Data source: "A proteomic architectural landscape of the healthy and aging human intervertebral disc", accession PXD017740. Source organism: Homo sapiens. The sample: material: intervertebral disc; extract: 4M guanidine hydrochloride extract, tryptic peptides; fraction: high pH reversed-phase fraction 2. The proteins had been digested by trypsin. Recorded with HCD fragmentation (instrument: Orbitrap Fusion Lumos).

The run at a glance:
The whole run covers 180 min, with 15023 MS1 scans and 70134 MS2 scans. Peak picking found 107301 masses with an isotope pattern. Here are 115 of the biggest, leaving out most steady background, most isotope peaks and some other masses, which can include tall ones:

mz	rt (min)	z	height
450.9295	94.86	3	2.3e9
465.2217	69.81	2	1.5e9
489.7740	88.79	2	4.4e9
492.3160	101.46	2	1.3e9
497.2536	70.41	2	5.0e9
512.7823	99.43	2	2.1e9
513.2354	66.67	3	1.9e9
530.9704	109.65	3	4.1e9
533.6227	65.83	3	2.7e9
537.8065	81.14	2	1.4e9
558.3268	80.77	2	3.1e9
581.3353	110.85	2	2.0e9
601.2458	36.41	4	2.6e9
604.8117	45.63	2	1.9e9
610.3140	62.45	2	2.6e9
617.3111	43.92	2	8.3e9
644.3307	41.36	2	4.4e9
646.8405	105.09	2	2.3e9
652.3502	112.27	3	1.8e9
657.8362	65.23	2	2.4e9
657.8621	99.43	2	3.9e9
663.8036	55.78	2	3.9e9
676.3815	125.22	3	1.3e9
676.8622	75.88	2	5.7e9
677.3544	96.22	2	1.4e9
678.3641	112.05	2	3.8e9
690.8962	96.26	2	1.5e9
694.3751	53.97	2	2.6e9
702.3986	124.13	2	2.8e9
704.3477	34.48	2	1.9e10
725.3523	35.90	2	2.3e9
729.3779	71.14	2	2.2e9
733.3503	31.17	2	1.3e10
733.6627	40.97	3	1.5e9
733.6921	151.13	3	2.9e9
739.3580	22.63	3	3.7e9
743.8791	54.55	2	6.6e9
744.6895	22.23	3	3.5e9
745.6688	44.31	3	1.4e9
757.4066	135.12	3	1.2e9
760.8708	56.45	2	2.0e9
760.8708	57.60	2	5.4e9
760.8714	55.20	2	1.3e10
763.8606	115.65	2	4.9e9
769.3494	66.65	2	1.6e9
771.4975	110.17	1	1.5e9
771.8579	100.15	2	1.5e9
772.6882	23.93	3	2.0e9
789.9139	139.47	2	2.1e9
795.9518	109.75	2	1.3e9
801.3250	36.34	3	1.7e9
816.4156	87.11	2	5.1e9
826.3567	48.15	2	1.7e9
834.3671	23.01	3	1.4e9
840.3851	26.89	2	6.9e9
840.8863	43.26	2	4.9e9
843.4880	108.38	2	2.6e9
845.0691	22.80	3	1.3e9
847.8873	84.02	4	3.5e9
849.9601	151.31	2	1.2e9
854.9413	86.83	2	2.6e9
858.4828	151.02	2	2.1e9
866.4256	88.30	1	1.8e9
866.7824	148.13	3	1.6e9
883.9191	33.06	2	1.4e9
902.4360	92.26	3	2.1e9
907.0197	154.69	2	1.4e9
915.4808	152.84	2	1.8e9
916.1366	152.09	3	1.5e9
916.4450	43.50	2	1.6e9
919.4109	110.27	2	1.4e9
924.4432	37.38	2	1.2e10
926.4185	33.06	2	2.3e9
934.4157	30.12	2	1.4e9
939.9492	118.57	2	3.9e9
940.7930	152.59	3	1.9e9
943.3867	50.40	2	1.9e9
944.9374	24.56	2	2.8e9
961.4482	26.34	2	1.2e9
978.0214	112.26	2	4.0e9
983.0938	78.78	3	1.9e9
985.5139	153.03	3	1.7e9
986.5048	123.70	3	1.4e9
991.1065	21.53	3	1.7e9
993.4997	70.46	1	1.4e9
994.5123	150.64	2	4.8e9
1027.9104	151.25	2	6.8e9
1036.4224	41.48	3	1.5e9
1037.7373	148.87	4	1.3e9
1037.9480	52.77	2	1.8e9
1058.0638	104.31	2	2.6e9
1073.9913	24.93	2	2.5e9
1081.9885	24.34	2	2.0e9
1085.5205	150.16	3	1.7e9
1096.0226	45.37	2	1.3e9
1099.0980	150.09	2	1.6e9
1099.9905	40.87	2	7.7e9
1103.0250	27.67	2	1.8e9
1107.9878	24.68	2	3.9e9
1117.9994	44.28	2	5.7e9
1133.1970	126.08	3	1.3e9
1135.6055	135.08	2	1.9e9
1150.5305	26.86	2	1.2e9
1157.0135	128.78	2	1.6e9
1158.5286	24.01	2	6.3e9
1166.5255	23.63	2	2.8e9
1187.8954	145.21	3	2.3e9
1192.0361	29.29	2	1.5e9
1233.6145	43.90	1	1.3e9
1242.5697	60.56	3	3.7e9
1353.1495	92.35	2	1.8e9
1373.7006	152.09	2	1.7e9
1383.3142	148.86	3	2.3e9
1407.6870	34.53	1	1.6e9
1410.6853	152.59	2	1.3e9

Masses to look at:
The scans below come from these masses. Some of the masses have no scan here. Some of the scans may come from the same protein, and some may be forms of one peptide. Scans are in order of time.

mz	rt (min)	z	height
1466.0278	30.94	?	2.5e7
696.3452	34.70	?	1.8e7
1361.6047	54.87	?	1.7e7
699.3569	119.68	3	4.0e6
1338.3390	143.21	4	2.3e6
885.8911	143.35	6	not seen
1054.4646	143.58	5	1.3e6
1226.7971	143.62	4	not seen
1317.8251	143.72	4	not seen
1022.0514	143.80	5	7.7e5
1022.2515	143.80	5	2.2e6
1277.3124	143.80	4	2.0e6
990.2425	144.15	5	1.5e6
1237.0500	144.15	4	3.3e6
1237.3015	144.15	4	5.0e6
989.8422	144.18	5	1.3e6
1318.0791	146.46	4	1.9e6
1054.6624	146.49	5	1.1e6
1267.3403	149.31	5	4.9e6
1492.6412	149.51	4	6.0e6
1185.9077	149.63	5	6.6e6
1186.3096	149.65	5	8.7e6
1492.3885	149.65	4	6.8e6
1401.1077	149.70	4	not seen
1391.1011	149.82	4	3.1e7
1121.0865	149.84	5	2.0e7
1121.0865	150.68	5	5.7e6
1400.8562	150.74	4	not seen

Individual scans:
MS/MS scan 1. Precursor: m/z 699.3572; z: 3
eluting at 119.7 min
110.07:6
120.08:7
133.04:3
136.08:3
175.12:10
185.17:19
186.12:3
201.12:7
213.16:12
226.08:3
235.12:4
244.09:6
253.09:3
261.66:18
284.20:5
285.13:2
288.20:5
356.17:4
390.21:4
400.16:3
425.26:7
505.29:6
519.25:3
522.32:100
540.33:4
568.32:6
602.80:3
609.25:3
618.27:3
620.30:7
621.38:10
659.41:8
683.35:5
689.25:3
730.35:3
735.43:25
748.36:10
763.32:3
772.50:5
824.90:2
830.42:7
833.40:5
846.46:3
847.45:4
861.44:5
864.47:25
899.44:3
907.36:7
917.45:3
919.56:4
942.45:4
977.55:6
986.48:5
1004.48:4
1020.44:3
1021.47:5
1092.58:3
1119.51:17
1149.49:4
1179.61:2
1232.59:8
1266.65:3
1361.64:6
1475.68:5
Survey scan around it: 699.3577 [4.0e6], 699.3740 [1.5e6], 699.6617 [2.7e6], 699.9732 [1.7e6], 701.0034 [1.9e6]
ID: LVAFHDFSSDLENVPHLR (prob. 99%)
Source protein: Prolargin (PRELP, P51888)
Ions assigned: [(110.07, "immonium H"), (120.08, "immonium F"), (175.12, "y1"), (185.17, "a2"), (213.16, "b2"), (226.08, "int EN-H2O"), (235.12, "int PH"), (244.09, "int EN"), (253.09, "int HD"), (261.66, "y4(2+)"), (284.20, "b3"), (285.13, "int FH"), (288.20, "y2"), (356.17, "int AFH"), (400.16, "int FHD"), (425.26, "y3"), (505.29, "y4-NH3"), (522.32, "y4"), (540.33, "a5"), (568.32, "b5"), (621.38, "y5"), (683.35, "b6"), (735.43, "y6"), (824.90, "y14-NH3(2+)"), (830.42, "b7"), (833.40, "y14(2+)"), (846.46, "y7-H2O"), (847.45, "y7-NH3"), (864.47, "y7"), (899.44, "b8-H2O"), (917.45, "b8"), (942.45, "y16(2+)"), (977.55, "y8"), (986.48, "b9-H2O"), (1004.48, "b9"), (1092.58, "y9"), (1119.51, "b10"), (1179.61, "y10"), (1232.59, "b11"), (1266.65, "y11"), (1361.64, "b12"), (1475.68, "b13")]

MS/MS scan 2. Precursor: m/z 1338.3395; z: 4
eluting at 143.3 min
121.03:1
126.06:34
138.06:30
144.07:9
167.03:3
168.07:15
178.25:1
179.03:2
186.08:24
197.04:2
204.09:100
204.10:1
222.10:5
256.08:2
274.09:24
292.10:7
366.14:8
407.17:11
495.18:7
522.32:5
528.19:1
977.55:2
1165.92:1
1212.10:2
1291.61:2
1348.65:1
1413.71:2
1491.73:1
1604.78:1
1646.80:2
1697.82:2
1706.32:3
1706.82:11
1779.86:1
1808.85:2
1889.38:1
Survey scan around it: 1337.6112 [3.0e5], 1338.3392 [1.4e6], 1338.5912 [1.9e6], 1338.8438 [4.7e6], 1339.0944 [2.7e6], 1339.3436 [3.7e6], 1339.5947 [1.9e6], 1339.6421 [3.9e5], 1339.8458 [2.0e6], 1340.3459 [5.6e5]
ID: unidentified

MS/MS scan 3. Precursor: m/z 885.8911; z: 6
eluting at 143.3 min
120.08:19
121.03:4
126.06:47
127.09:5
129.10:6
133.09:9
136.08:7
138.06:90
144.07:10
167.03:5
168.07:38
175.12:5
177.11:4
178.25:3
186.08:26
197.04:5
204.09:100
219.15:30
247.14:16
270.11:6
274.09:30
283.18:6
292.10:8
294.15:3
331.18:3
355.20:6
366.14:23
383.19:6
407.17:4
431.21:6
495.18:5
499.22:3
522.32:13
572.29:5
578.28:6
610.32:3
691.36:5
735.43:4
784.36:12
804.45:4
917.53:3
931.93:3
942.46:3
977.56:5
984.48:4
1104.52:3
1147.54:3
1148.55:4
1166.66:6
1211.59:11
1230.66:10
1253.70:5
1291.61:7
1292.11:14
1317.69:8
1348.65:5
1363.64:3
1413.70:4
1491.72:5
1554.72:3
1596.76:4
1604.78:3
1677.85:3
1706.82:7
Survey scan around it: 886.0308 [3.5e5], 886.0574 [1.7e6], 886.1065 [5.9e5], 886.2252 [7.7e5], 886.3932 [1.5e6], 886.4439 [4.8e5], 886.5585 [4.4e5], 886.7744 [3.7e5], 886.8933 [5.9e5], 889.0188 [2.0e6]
ID: not identified

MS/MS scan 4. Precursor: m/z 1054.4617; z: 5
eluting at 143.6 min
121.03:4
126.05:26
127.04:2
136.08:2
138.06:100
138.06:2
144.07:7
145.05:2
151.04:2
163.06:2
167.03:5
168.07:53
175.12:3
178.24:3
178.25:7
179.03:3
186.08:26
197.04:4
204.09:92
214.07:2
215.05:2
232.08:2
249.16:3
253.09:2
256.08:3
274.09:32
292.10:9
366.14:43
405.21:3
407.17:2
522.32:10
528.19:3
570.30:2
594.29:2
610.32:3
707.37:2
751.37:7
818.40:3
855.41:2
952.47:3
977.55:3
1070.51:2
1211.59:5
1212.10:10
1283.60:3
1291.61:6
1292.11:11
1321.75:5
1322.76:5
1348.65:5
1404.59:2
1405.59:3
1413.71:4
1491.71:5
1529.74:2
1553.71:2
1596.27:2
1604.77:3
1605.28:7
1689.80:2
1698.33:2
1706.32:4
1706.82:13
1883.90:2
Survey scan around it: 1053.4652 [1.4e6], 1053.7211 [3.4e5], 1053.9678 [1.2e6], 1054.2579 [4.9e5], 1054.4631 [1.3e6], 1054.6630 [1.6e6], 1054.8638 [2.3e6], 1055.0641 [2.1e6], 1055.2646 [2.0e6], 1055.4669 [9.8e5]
ID: INGTQIC(cam)PNDLVAFHDFSSDLENVPHLR, glycosylated (about 2060 Da of glycan, composition uncertain) (prob. 90%)
Source protein: Prolargin (PRELP, P51888)
Ions assigned: [(138.06, "oxonium HexNAc fragment"), (144.07, "oxonium HexNAc fragment"), (168.07, "oxonium HexNAc-2H2O"), (175.12, "y1"), (186.08, "oxonium HexNAc-H2O"), (204.09, "oxonium HexNAc"), (253.09, "int HD"), (274.09, "oxonium NeuAc-H2O"), (292.10, "oxonium NeuAc"), (366.14, "oxonium HexHexNAc"), (522.32, "y4"), (528.19, "oxonium Hex2HexNAc"), (610.32, "b6-NH3"), (977.55, "y8"), (1211.59, "y21(2+)"), (1212.10, "y21(2+) iso1"), (1291.61, "y22(2+)"), (1292.11, "y22(2+) iso1"), (1413.71, "y12"), (1604.77, "Y0(2+)"), (1605.28, "Y0(2+) iso1"), (1706.32, "Y1(2+)"), (1706.82, "Y1(2+) iso1"), (1883.90, "y16")]

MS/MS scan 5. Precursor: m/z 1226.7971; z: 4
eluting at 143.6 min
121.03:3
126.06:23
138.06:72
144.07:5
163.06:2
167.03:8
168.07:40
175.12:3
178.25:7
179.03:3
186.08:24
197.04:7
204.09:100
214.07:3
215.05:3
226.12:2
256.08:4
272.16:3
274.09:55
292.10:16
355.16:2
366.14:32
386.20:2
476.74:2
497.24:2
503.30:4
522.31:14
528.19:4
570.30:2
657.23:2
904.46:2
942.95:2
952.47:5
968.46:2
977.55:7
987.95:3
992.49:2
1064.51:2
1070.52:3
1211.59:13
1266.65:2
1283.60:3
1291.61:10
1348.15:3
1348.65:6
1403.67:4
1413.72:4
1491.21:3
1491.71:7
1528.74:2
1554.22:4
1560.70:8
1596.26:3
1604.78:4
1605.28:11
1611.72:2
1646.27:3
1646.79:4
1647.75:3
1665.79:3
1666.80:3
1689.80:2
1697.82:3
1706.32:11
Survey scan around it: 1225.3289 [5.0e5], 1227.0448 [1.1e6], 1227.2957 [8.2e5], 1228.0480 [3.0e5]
ID: INGTQIC(cam)PNDLVAFHDFSSDLENVPHLR plus an N-glycan near 1696 Da; its composition is open (prob. 90%)
Source protein: Prolargin (PRELP, P51888)
Ions assigned: [(138.06, "oxonium HexNAc fragment"), (144.07, "oxonium HexNAc fragment"), (168.07, "oxonium HexNAc-2H2O"), (175.12, "y1"), (186.08, "oxonium HexNAc-H2O"), (204.09, "oxonium HexNAc"), (366.14, "oxonium HexHexNAc"), (386.20, "b4"), (497.24, "b5-NH3"), (522.31, "y4"), (528.19, "oxonium Hex2HexNAc"), (977.55, "y8"), (1211.59, "y21(2+)"), (1266.65, "y11"), (1291.61, "y22(2+)"), (1348.15, "y23(2+)"), (1348.65, "y23(2+) iso1"), (1403.67, "y24-NH3(2+)"), (1413.72, "y12"), (1491.21, "y26(2+)"), (1491.71, "y26(2+) iso1"), (1528.74, "y13"), (1604.78, "Y0(2+)"), (1605.28, "Y0(2+) iso1"), (1665.79, "y14"), (1666.80, "y14 iso1"), (1706.32, "Y1(2+)")]

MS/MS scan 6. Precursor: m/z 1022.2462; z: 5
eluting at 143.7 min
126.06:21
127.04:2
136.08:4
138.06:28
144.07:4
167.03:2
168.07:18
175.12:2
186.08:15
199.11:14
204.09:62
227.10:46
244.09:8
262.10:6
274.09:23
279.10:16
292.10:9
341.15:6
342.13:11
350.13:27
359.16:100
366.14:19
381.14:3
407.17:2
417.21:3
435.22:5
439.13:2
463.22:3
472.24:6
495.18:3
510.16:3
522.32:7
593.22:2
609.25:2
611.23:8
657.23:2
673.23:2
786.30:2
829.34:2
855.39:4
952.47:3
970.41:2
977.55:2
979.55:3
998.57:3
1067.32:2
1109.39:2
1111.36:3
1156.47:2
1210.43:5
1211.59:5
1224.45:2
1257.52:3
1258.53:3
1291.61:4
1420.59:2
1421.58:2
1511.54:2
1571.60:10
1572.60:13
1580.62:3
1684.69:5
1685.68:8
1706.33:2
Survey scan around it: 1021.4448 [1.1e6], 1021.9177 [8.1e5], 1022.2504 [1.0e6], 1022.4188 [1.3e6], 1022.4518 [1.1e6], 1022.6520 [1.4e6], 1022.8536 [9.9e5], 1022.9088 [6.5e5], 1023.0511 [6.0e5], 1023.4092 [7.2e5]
ID: none found

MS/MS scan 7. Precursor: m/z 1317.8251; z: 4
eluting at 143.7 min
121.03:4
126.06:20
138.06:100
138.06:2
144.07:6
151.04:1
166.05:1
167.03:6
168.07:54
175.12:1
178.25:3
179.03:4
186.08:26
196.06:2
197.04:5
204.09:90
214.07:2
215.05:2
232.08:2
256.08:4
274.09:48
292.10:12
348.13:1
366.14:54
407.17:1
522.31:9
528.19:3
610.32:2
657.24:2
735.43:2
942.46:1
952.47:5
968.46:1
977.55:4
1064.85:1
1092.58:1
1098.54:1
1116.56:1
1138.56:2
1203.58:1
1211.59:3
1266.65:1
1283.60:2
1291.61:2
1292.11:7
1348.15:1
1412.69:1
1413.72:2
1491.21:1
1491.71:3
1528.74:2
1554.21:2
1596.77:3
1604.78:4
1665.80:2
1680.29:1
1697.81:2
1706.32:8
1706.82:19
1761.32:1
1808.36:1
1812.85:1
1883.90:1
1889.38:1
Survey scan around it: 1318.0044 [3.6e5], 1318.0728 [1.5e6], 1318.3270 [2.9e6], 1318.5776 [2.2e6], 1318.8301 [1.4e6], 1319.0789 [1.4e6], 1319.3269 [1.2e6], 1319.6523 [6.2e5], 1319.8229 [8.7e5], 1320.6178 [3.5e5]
ID: INGTQIC(cam)PNDLVAFHDFSSDLENVPHLR plus an N-glycan near 2060 Da; its composition is open (prob. 90%)
Source protein: Prolargin (PRELP, P51888)
Ions assigned: [(138.06, "oxonium HexNAc fragment"), (144.07, "oxonium HexNAc fragment"), (168.07, "oxonium HexNAc-2H2O"), (175.12, "y1"), (186.08, "oxonium HexNAc-H2O"), (204.09, "oxonium HexNAc"), (274.09, "oxonium NeuAc-H2O"), (292.10, "oxonium NeuAc"), (366.14, "oxonium HexHexNAc"), (522.31, "y4"), (528.19, "oxonium Hex2HexNAc"), (610.32, "b6-NH3"), (657.24, "oxonium HexHexNAcNeuAc"), (735.43, "y6"), (942.46, "y16(2+)"), (977.55, "y8"), (1092.58, "y9"), (1211.59, "y21(2+)"), (1266.65, "y11"), (1291.61, "y22(2+)"), (1348.15, "y23(2+)"), (1413.72, "y12"), (1491.21, "y26(2+)"), (1491.71, "y26(2+) iso1"), (1528.74, "y13"), (1604.78, "Y0(2+)"), (1665.80, "y14"), (1706.32, "Y1(2+)"), (1706.82, "Y1(2+) iso1"), (1812.85, "y15"), (1883.90, "y16")]

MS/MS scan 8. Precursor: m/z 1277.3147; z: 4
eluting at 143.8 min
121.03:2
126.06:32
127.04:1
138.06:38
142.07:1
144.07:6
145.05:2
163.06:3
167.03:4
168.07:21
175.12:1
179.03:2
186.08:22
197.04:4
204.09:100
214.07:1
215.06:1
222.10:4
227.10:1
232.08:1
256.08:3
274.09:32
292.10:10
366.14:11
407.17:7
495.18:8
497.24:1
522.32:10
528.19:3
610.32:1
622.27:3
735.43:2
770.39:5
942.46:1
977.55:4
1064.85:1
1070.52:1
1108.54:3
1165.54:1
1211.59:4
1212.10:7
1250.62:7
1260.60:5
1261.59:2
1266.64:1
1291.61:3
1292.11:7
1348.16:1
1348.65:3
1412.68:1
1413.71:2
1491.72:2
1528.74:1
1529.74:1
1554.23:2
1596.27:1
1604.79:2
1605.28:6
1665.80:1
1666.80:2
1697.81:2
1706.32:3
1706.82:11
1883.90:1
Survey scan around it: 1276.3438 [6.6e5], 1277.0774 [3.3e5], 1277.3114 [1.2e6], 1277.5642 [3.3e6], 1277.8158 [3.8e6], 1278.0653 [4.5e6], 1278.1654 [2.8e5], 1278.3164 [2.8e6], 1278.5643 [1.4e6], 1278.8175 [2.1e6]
ID: INGTQIC(cam)PNDLVAFHDFSSDLENVPHLR with an N-glycan of about 1898 Da, composition not settled (prob. 90%)
Source protein: Prolargin (PRELP, P51888)
Ions assigned: [(138.06, "oxonium HexNAc fragment"), (144.07, "oxonium HexNAc fragment"), (168.07, "oxonium HexNAc-2H2O"), (175.12, "y1"), (186.08, "oxonium HexNAc-H2O"), (204.09, "oxonium HexNAc"), (274.09, "oxonium NeuAc-H2O"), (292.10, "oxonium NeuAc"), (366.14, "oxonium HexHexNAc"), (497.24, "b5-NH3"), (522.32, "y4"), (528.19, "oxonium Hex2HexNAc"), (610.32, "b6-NH3"), (735.43, "y6"), (942.46, "y16(2+)"), (977.55, "y8"), (1211.59, "y21(2+)"), (1212.10, "y21(2+) iso1"), (1266.64, "y11"), (1291.61, "y22(2+)"), (1292.11, "y22(2+) iso1"), (1348.16, "y23(2+)"), (1348.65, "y23(2+) iso1"), (1413.71, "y12"), (1528.74, "y13"), (1529.74, "y13 iso1"), (1604.79, "Y0(2+)"), (1605.28, "Y0(2+) iso1"), (1665.80, "y14"), (1666.80, "y14 iso1"), (1706.32, "Y1(2+)"), (1706.82, "Y1(2+) iso1"), (1883.90, "y16")]

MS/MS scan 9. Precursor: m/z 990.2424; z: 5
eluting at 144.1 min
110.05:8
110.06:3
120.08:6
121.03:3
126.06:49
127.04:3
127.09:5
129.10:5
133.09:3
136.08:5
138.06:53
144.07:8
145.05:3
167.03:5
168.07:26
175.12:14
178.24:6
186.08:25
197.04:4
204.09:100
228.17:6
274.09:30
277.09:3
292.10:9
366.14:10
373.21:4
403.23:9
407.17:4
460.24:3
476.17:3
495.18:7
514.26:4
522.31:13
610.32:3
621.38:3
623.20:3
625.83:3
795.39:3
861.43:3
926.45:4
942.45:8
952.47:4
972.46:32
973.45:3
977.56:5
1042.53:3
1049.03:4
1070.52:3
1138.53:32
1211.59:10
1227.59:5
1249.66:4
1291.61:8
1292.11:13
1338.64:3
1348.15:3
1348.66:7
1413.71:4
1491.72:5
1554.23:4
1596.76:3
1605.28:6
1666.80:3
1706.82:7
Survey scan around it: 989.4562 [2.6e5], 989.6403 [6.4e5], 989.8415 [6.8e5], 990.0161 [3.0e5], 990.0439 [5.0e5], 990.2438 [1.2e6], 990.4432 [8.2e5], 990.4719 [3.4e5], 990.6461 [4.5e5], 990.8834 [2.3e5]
ID: unknown

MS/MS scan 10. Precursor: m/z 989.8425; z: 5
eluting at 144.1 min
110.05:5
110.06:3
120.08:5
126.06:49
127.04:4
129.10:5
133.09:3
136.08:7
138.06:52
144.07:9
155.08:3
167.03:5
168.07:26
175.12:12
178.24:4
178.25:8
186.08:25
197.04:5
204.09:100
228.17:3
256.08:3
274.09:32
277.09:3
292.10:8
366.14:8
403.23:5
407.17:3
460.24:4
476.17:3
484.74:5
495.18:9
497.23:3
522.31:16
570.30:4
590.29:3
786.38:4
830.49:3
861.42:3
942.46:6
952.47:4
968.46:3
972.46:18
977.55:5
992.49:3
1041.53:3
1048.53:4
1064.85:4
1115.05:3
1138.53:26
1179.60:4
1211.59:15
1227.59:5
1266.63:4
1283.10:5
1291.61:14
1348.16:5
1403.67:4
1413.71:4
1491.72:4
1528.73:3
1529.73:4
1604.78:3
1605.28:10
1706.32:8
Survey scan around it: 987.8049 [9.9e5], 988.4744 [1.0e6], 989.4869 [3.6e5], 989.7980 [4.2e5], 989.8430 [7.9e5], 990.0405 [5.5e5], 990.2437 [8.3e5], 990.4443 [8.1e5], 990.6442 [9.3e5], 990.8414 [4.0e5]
ID: INGTQIC(cam)PNDLVAFHDFSSDLENVPHLR with an N-glycan of about 1737 Da, composition not settled (prob. 90%)
Source protein: Prolargin (PRELP, P51888)
Ions assigned: [(120.08, "immonium F"), (138.06, "oxonium HexNAc fragment"), (144.07, "oxonium HexNAc fragment"), (168.07, "oxonium HexNAc-2H2O"), (175.12, "y1"), (186.08, "oxonium HexNAc-H2O"), (204.09, "oxonium HexNAc"), (366.14, "oxonium HexHexNAc"), (497.23, "b5-NH3"), (522.31, "y4"), (861.42, "y22(3+)"), (942.46, "y16(2+)"), (977.55, "y8"), (1048.53, "y18(2+)"), (1179.60, "y10"), (1211.59, "y21(2+)"), (1266.63, "y11"), (1283.10, "y22-NH3(2+)"), (1291.61, "y22(2+)"), (1348.16, "y23(2+)"), (1403.67, "y24-NH3(2+)"), (1413.71, "y12"), (1528.73, "y13"), (1529.73, "y13 iso1"), (1604.78, "Y0(2+)"), (1605.28, "Y0(2+) iso1"), (1706.32, "Y1(2+)")]

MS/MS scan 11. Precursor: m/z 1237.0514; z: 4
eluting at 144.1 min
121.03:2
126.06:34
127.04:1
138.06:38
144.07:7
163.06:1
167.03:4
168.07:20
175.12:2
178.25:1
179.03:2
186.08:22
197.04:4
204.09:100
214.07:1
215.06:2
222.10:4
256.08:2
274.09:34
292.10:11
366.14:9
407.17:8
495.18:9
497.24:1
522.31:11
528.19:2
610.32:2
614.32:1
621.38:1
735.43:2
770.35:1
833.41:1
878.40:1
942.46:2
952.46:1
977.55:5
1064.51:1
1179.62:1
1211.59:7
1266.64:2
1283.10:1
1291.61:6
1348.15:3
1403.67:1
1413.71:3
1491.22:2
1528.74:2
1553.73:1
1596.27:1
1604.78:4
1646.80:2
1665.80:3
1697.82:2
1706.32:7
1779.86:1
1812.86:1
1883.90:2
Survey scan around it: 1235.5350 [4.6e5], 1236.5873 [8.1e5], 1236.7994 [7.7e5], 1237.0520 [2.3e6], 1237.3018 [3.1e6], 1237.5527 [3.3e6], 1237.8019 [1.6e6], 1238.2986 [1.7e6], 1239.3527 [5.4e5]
ID: INGTQIC(cam)PNDLVAFHDFSSDLENVPHLR plus an N-glycan near 1737 Da; its composition is open (prob. 90%)
Source protein: Prolargin (PRELP, P51888)
Ions assigned: [(138.06, "oxonium HexNAc fragment"), (144.07, "oxonium HexNAc fragment"), (168.07, "oxonium HexNAc-2H2O"), (175.12, "y1"), (186.08, "oxonium HexNAc-H2O"), (204.09, "oxonium HexNAc"), (366.14, "oxonium HexHexNAc"), (497.24, "b5-NH3"), (522.31, "y4"), (528.19, "oxonium Hex2HexNAc"), (610.32, "b6-NH3"), (621.38, "y5"), (735.43, "y6"), (770.35, "b7-NH3"), (833.41, "y14(2+)"), (942.46, "y16(2+)"), (977.55, "y8"), (1179.62, "y10"), (1211.59, "y21(2+)"), (1266.64, "y11"), (1283.10, "y22-NH3(2+)"), (1291.61, "y22(2+)"), (1348.15, "y23(2+)"), (1403.67, "y24-NH3(2+)"), (1413.71, "y12"), (1491.22, "y26(2+)"), (1528.74, "y13"), (1604.78, "Y0(2+)"), (1665.80, "y14"), (1706.32, "Y1(2+)"), (1812.86, "y15"), (1883.90, "y16")]

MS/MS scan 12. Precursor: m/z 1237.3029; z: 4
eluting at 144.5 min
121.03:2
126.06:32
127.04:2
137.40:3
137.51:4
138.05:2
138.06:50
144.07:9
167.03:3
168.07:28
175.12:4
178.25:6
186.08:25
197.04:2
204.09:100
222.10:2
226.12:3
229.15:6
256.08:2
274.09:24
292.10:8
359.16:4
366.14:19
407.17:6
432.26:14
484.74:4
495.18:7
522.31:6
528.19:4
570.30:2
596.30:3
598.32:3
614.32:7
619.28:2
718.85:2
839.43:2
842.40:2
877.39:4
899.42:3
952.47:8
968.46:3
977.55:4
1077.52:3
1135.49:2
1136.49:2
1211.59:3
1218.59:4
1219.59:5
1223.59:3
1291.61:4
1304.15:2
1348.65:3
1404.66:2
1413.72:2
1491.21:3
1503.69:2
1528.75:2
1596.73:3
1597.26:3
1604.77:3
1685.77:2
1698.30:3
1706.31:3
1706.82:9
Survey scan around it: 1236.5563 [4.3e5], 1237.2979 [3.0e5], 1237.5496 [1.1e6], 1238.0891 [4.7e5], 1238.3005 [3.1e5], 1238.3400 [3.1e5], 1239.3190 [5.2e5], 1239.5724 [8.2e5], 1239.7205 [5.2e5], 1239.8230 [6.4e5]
ID: INGTQIC(cam)PNDLVAFHDFSSDLENVPHLR, glycosylated (about 1737 Da of glycan, composition uncertain), taking the precursor as the M+1 isotope peak (prob. 90%)
Source protein: Prolargin (PRELP, P51888)
Ions assigned: [(138.06, "oxonium HexNAc fragment"), (144.07, "oxonium HexNAc fragment"), (168.07, "oxonium HexNAc-2H2O"), (175.12, "y1"), (186.08, "oxonium HexNAc-H2O"), (204.09, "oxonium HexNAc"), (366.14, "oxonium HexHexNAc"), (522.31, "y4"), (528.19, "oxonium Hex2HexNAc"), (977.55, "y8"), (1211.59, "y21(2+)"), (1291.61, "y22(2+)"), (1413.72, "y12"), (1491.21, "y26(2+)"), (1528.75, "y13"), (1604.77, "Y0(2+)"), (1706.31, "Y1(2+)"), (1706.82, "Y1(2+) iso1")]

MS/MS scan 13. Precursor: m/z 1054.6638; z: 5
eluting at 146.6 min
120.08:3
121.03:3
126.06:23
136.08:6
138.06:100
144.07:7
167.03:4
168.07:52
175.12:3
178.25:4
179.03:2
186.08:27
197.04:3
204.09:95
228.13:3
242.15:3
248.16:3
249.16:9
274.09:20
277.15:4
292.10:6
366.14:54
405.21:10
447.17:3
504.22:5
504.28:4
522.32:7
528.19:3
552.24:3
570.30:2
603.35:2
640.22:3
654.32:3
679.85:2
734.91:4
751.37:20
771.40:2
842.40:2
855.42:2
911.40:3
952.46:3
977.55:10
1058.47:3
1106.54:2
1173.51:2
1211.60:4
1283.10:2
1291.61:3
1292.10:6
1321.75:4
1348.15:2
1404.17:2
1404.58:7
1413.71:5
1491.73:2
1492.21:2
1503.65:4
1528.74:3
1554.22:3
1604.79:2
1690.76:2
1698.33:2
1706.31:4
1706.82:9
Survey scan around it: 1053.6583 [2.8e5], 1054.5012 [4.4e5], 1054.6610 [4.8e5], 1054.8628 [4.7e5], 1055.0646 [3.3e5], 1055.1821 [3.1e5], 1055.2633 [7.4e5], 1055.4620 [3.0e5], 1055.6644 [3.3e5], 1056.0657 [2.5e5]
ID: INGTQIC(cam)PNDLVAFHDFSSDLENVPHLR, glycosylated (about 2061 Da of glycan, composition uncertain) (prob. 90%)
Source protein: Prolargin (PRELP, P51888)
Ions assigned: [(120.08, "immonium F"), (138.06, "oxonium HexNAc fragment"), (144.07, "oxonium HexNAc fragment"), (168.07, "oxonium HexNAc-2H2O"), (175.12, "y1"), (186.08, "oxonium HexNAc-H2O"), (204.09, "oxonium HexNAc"), (228.13, "b2"), (242.15, "int QI"), (366.14, "oxonium HexHexNAc"), (522.32, "y4"), (528.19, "oxonium Hex2HexNAc"), (977.55, "y8"), (1211.60, "y21(2+)"), (1283.10, "y22-NH3(2+)"), (1291.61, "y22(2+)"), (1292.10, "y22(2+) iso1"), (1348.15, "y23(2+)"), (1413.71, "y12"), (1528.74, "y13"), (1604.79, "Y0(2+)"), (1706.31, "Y1(2+)"), (1706.82, "Y1(2+) iso1")]

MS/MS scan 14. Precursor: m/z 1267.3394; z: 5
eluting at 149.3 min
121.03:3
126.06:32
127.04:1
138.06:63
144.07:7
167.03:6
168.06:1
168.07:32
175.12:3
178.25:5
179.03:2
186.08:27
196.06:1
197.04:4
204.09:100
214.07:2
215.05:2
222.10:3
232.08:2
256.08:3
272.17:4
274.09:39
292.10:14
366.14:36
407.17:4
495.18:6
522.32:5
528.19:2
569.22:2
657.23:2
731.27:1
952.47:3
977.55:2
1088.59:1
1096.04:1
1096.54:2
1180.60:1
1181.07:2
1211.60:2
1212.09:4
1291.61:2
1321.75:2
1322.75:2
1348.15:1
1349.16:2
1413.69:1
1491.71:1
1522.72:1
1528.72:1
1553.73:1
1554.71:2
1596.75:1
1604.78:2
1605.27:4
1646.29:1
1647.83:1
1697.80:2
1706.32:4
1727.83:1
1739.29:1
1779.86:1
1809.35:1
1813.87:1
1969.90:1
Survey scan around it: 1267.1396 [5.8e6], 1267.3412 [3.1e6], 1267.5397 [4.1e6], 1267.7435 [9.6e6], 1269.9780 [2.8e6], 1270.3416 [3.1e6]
ID: INGTQIC(cam)PNDLVAFHDFSSDLENVPHLR plus an N-glycan near 3123 Da; its composition is open, taking the precursor as the M+1 isotope peak (prob. 90%)
Source protein: Prolargin (PRELP, P51888)
Ions assigned: [(138.06, "oxonium HexNAc fragment"), (144.07, "oxonium HexNAc fragment"), (168.07, "oxonium HexNAc-2H2O"), (175.12, "y1"), (186.08, "oxonium HexNAc-H2O"), (204.09, "oxonium HexNAc"), (274.09, "oxonium NeuAc-H2O"), (292.10, "oxonium NeuAc"), (366.14, "oxonium HexHexNAc"), (522.32, "y4"), (528.19, "oxonium Hex2HexNAc"), (657.23, "oxonium HexHexNAcNeuAc"), (977.55, "y8"), (1211.60, "y21(2+)"), (1212.09, "y21(2+) iso1"), (1291.61, "y22(2+)"), (1348.15, "y23(2+)"), (1528.72, "y13"), (1604.78, "Y0(2+)"), (1605.27, "Y0(2+) iso1"), (1706.32, "Y1(2+)"), (1969.90, "Y4(2+)")]

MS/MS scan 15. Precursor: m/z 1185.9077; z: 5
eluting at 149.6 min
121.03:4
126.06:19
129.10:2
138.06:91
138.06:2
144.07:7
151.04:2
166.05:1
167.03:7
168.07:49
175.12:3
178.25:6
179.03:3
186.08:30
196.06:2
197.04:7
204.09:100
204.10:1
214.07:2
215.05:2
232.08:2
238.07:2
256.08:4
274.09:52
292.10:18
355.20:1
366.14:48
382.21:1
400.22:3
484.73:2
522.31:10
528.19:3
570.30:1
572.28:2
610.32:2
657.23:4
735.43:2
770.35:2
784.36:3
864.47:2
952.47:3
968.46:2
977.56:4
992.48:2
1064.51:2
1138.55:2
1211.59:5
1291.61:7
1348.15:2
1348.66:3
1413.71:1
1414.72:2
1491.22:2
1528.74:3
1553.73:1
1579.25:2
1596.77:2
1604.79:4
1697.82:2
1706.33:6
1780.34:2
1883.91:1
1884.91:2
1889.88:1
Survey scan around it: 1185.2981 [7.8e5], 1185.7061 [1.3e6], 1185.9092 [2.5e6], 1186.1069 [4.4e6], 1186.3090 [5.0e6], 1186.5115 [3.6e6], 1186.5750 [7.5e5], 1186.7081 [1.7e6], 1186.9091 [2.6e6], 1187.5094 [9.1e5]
ID: INGTQIC(cam)PNDLVAFHDFSSDLENVPHLR carrying about 2717 Da of N-glycan of unsettled composition (prob. 90%)
Source protein: Prolargin (PRELP, P51888)
Ions assigned: [(138.06, "oxonium HexNAc fragment"), (144.07, "oxonium HexNAc fragment"), (168.07, "oxonium HexNAc-2H2O"), (175.12, "y1"), (186.08, "oxonium HexNAc-H2O"), (204.09, "oxonium HexNAc"), (274.09, "oxonium NeuAc-H2O"), (292.10, "oxonium NeuAc"), (366.14, "oxonium HexHexNAc"), (400.22, "int GTQI"), (522.31, "y4"), (528.19, "oxonium Hex2HexNAc"), (610.32, "b6-NH3"), (657.23, "oxonium HexHexNAcNeuAc"), (735.43, "y6"), (770.35, "b7-NH3"), (864.47, "y7"), (977.56, "y8"), (1211.59, "y21(2+)"), (1291.61, "y22(2+)"), (1348.15, "y23(2+)"), (1348.66, "y23(2+) iso1"), (1413.71, "y12"), (1414.72, "y12 iso1"), (1491.22, "y26(2+)"), (1528.74, "y13"), (1604.79, "Y0(2+)"), (1706.33, "Y1(2+)"), (1883.91, "y16"), (1884.91, "y16 iso1")]

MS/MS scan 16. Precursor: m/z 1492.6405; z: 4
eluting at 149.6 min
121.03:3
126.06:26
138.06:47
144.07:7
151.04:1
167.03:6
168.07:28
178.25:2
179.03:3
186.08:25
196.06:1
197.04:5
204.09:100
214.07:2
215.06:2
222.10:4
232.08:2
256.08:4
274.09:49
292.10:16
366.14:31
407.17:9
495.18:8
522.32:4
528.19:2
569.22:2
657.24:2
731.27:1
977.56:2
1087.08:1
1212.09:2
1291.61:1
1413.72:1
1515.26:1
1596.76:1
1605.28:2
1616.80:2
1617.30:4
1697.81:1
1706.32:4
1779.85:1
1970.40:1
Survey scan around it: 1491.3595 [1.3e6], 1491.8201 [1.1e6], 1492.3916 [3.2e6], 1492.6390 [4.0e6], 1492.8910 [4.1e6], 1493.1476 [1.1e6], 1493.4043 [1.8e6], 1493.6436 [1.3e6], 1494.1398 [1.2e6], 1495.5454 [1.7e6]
ID: unidentified

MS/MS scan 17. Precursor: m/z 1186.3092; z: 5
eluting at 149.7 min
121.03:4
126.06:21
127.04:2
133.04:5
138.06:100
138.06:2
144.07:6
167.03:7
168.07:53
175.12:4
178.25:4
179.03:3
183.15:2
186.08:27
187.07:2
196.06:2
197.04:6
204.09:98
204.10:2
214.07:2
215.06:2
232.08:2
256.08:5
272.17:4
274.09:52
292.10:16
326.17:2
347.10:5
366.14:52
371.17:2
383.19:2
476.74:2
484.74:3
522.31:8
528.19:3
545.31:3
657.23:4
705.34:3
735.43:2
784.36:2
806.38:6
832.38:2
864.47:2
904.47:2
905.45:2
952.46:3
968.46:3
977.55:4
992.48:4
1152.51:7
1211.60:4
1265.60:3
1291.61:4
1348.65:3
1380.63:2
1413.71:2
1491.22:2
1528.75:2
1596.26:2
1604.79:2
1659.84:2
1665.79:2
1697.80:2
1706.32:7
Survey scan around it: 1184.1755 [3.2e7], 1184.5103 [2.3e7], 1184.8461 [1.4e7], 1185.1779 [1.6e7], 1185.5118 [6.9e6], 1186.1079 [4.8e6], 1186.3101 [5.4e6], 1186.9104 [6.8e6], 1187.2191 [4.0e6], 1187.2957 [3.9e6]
ID: INGTQIC(cam)PNDLVAFHDFSSDLENVPHLR carrying about 2718 Da of N-glycan of unsettled composition, taking the precursor as the M+1 isotope peak (prob. 90%)
Source protein: Prolargin (PRELP, P51888)
Ions assigned: [(133.04, "immonium C(cam)"), (138.06, "oxonium HexNAc fragment"), (144.07, "oxonium HexNAc fragment"), (168.07, "oxonium HexNAc-2H2O"), (175.12, "y1"), (186.08, "oxonium HexNAc-H2O"), (204.09, "oxonium HexNAc"), (366.14, "oxonium HexHexNAc"), (371.17, "int IC(cam)P"), (522.31, "y4"), (528.19, "oxonium Hex2HexNAc"), (735.43, "y6"), (864.47, "y7"), (977.55, "y8"), (1211.60, "y21(2+)"), (1291.61, "y22(2+)"), (1413.71, "y12"), (1491.22, "y26(2+)"), (1604.79, "Y0(2+)"), (1665.79, "y14"), (1706.32, "Y1(2+)")]

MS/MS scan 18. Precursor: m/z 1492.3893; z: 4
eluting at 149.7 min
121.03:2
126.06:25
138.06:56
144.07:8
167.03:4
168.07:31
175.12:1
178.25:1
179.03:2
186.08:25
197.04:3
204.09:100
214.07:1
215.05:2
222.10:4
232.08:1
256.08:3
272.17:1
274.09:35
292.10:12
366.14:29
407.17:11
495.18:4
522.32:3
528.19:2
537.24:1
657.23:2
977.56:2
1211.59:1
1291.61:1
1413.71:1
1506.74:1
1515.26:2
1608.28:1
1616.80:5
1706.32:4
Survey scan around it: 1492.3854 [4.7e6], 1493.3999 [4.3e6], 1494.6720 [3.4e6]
ID: none found

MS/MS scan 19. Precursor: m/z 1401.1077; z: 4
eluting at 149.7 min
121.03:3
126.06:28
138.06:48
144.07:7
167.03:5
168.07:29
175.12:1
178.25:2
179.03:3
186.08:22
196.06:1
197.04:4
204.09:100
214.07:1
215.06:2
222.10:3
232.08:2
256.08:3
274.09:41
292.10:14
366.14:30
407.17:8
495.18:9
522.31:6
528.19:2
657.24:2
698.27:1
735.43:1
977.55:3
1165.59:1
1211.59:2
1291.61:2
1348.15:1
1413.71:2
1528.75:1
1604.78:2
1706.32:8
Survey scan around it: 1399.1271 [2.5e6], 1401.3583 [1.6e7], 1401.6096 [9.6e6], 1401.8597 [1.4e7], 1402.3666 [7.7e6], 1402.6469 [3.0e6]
ID: INGTQIC(cam)PNDLVAFHDFSSDLENVPHLR with an N-glycan of about 2393 Da, composition not settled (prob. 90%)
Source protein: Prolargin (PRELP, P51888)
Ions assigned: [(138.06, "oxonium HexNAc fragment"), (144.07, "oxonium HexNAc fragment"), (168.07, "oxonium HexNAc-2H2O"), (175.12, "y1"), (186.08, "oxonium HexNAc-H2O"), (204.09, "oxonium HexNAc"), (274.09, "oxonium NeuAc-H2O"), (292.10, "oxonium NeuAc"), (366.14, "oxonium HexHexNAc"), (522.31, "y4"), (528.19, "oxonium Hex2HexNAc"), (657.24, "oxonium HexHexNAcNeuAc"), (735.43, "y6"), (977.55, "y8"), (1211.59, "y21(2+)"), (1291.61, "y22(2+)"), (1348.15, "y23(2+)"), (1413.71, "y12"), (1528.75, "y13"), (1604.78, "Y0(2+)"), (1706.32, "Y1(2+)")]

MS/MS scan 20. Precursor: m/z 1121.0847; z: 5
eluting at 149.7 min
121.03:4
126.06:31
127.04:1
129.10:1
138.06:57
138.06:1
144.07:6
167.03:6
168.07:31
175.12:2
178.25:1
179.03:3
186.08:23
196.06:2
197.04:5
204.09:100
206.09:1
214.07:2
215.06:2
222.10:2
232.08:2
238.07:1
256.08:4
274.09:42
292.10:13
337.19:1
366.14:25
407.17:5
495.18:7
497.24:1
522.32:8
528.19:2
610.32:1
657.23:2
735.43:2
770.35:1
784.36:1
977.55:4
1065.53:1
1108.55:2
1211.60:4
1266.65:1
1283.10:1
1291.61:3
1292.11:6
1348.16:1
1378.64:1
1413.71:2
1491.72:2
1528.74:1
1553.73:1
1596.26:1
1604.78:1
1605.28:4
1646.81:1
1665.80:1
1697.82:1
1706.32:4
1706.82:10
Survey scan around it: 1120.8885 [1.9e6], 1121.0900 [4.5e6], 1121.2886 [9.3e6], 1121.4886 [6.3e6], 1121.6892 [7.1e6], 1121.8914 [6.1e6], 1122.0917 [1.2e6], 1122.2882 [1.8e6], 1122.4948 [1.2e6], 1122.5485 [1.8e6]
ID: INGTQIC(cam)PNDLVAFHDFSSDLENVPHLR plus an N-glycan near 2393 Da; its composition is open (prob. 90%)
Source protein: Prolargin (PRELP, P51888)
Ions assigned: [(138.06, "oxonium HexNAc fragment"), (144.07, "oxonium HexNAc fragment"), (168.07, "oxonium HexNAc-2H2O"), (175.12, "y1"), (186.08, "oxonium HexNAc-H2O"), (204.09, "oxonium HexNAc"), (274.09, "oxonium NeuAc-H2O"), (292.10, "oxonium NeuAc"), (366.14, "oxonium HexHexNAc"), (497.24, "b5-NH3"), (522.32, "y4"), (528.19, "oxonium Hex2HexNAc"), (610.32, "b6-NH3"), (657.23, "oxonium HexHexNAcNeuAc"), (735.43, "y6"), (770.35, "b7-NH3"), (977.55, "y8"), (1211.60, "y21(2+)"), (1266.65, "y11"), (1283.10, "y22-NH3(2+)"), (1291.61, "y22(2+)"), (1292.11, "y22(2+) iso1"), (1348.16, "y23(2+)"), (1413.71, "y12"), (1528.74, "y13"), (1604.78, "Y0(2+)"), (1605.28, "Y0(2+) iso1"), (1665.80, "y14"), (1706.32, "Y1(2+)"), (1706.82, "Y1(2+) iso1")]

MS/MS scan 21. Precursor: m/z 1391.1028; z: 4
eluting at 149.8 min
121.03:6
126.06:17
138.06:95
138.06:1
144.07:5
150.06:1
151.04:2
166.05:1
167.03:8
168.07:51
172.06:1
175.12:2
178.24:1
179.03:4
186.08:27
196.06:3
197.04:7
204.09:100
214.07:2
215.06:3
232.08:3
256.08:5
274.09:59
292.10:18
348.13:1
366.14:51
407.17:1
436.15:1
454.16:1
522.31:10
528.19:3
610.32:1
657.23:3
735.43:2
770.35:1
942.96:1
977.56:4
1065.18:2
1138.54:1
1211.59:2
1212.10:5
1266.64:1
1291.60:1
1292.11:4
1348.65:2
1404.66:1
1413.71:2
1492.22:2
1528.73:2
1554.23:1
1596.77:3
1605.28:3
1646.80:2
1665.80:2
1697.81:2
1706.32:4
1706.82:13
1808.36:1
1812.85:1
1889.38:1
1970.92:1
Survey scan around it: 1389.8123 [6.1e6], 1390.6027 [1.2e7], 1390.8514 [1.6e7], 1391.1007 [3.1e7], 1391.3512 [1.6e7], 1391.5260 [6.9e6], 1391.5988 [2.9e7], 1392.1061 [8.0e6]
ID: unidentified

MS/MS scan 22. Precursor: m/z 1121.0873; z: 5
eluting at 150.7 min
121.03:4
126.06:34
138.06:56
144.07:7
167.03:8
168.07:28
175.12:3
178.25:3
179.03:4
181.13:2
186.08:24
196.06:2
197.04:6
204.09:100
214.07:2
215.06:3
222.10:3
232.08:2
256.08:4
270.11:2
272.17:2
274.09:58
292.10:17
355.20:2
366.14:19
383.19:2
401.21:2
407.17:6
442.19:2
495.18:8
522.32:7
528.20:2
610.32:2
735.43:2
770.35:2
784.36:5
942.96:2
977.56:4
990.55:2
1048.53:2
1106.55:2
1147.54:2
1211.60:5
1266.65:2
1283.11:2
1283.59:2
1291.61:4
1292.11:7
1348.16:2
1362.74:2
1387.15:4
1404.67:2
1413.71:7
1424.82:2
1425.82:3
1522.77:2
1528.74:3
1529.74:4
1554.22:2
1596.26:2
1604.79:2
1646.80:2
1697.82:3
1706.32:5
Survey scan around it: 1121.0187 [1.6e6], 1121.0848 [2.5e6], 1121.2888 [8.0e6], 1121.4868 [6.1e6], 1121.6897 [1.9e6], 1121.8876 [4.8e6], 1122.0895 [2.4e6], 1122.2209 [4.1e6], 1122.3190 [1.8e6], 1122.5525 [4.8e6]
ID: INGTQIC(cam)PNDLVAFHDFSSDLENVPHLR, glycosylated (about 2393 Da of glycan, composition uncertain) (prob. 90%)
Source protein: Prolargin (PRELP, P51888)
Ions assigned: [(138.06, "oxonium HexNAc fragment"), (144.07, "oxonium HexNAc fragment"), (168.07, "oxonium HexNAc-2H2O"), (175.12, "y1"), (186.08, "oxonium HexNAc-H2O"), (204.09, "oxonium HexNAc"), (274.09, "oxonium NeuAc-H2O"), (292.10, "oxonium NeuAc"), (366.14, "oxonium HexHexNAc"), (522.32, "y4"), (528.20, "oxonium Hex2HexNAc"), (610.32, "b6-NH3"), (735.43, "y6"), (770.35, "b7-NH3"), (977.56, "y8"), (1048.53, "y18(2+)"), (1211.60, "y21(2+)"), (1266.65, "y11"), (1283.11, "y22-NH3(2+)"), (1291.61, "y22(2+)"), (1292.11, "y22(2+) iso1"), (1348.16, "y23(2+)"), (1413.71, "y12"), (1528.74, "y13"), (1529.74, "y13 iso1"), (1604.79, "Y0(2+)"), (1706.32, "Y1(2+)")]

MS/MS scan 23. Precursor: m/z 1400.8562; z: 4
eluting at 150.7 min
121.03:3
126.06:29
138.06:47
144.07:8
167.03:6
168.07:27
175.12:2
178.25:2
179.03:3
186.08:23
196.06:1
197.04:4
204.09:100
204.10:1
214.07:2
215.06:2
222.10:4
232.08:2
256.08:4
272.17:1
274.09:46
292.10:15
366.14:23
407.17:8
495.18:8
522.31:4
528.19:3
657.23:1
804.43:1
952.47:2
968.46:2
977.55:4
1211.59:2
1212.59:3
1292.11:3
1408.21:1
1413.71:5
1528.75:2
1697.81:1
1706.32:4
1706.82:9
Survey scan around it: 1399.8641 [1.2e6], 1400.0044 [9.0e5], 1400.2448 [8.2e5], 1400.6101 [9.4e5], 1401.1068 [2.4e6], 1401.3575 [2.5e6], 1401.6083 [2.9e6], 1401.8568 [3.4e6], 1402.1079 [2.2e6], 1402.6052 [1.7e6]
ID: no confident match

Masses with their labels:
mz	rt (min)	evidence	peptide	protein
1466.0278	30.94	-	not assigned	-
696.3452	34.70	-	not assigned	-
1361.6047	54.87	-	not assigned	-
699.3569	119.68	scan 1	LVAFHDFSSDLENVPHLR	PRELP
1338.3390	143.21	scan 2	not assigned	-
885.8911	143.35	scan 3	not assigned	-
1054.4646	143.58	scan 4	INGTQIC(cam)PNDLVAFHDFSSDLENVPHLR carrying about 2060 Da of N-glycan of unsettled composition	PRELP
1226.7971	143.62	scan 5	INGTQIC(cam)PNDLVAFHDFSSDLENVPHLR with an N-glycan of about 1696 Da, composition not settled	PRELP
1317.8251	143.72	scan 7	INGTQIC(cam)PNDLVAFHDFSSDLENVPHLR, glycosylated (about 2060 Da of glycan, composition uncertain)	PRELP
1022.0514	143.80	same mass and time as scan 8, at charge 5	INGTQIC(cam)PNDLVAFHDFSSDLENVPHLR plus an N-glycan near 1898 Da; its composition is open	PRELP
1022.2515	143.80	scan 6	not assigned	-
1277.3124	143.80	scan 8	INGTQIC(cam)PNDLVAFHDFSSDLENVPHLR with an N-glycan of about 1898 Da, composition not settled	PRELP
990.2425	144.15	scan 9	not assigned	-
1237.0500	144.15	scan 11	INGTQIC(cam)PNDLVAFHDFSSDLENVPHLR plus an N-glycan near 1737 Da; its composition is open	PRELP
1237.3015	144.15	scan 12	INGTQIC(cam)PNDLVAFHDFSSDLENVPHLR with an N-glycan of about 1737 Da, composition not settled, taking the precursor as the M+1 isotope peak	PRELP
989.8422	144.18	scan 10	INGTQIC(cam)PNDLVAFHDFSSDLENVPHLR with an N-glycan of about 1737 Da, composition not settled	PRELP
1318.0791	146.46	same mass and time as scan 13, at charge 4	INGTQIC(cam)PNDLVAFHDFSSDLENVPHLR with an N-glycan of about 2061 Da, composition not settled	PRELP
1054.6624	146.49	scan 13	INGTQIC(cam)PNDLVAFHDFSSDLENVPHLR carrying about 2061 Da of N-glycan of unsettled composition	PRELP
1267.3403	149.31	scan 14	INGTQIC(cam)PNDLVAFHDFSSDLENVPHLR carrying about 3123 Da of N-glycan of unsettled composition, taking the precursor as the M+1 isotope peak	PRELP
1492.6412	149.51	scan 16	not assigned	-
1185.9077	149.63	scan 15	INGTQIC(cam)PNDLVAFHDFSSDLENVPHLR carrying about 2717 Da of N-glycan of unsettled composition	PRELP
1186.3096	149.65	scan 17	INGTQIC(cam)PNDLVAFHDFSSDLENVPHLR carrying about 2718 Da of N-glycan of unsettled composition, taking the precursor as the M+1 isotope peak	PRELP
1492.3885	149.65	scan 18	not assigned	-
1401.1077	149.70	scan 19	INGTQIC(cam)PNDLVAFHDFSSDLENVPHLR, glycosylated (about 2393 Da of glycan, composition uncertain)	PRELP
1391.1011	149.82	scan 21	not assigned	-
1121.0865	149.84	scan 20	INGTQIC(cam)PNDLVAFHDFSSDLENVPHLR with an N-glycan of about 2393 Da, composition not settled	PRELP
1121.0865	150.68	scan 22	INGTQIC(cam)PNDLVAFHDFSSDLENVPHLR plus an N-glycan near 2393 Da; its composition is open	PRELP
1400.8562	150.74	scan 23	not assigned	-

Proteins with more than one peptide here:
- Scans 1, 4, 5, 7, 8, 10, 11, 12, 13, 14, 15, 17, 19, 20 and 22: 2 peptides of Prolargin (PRELP, P51888). These scans cover residues 326-353 of its 382 residues.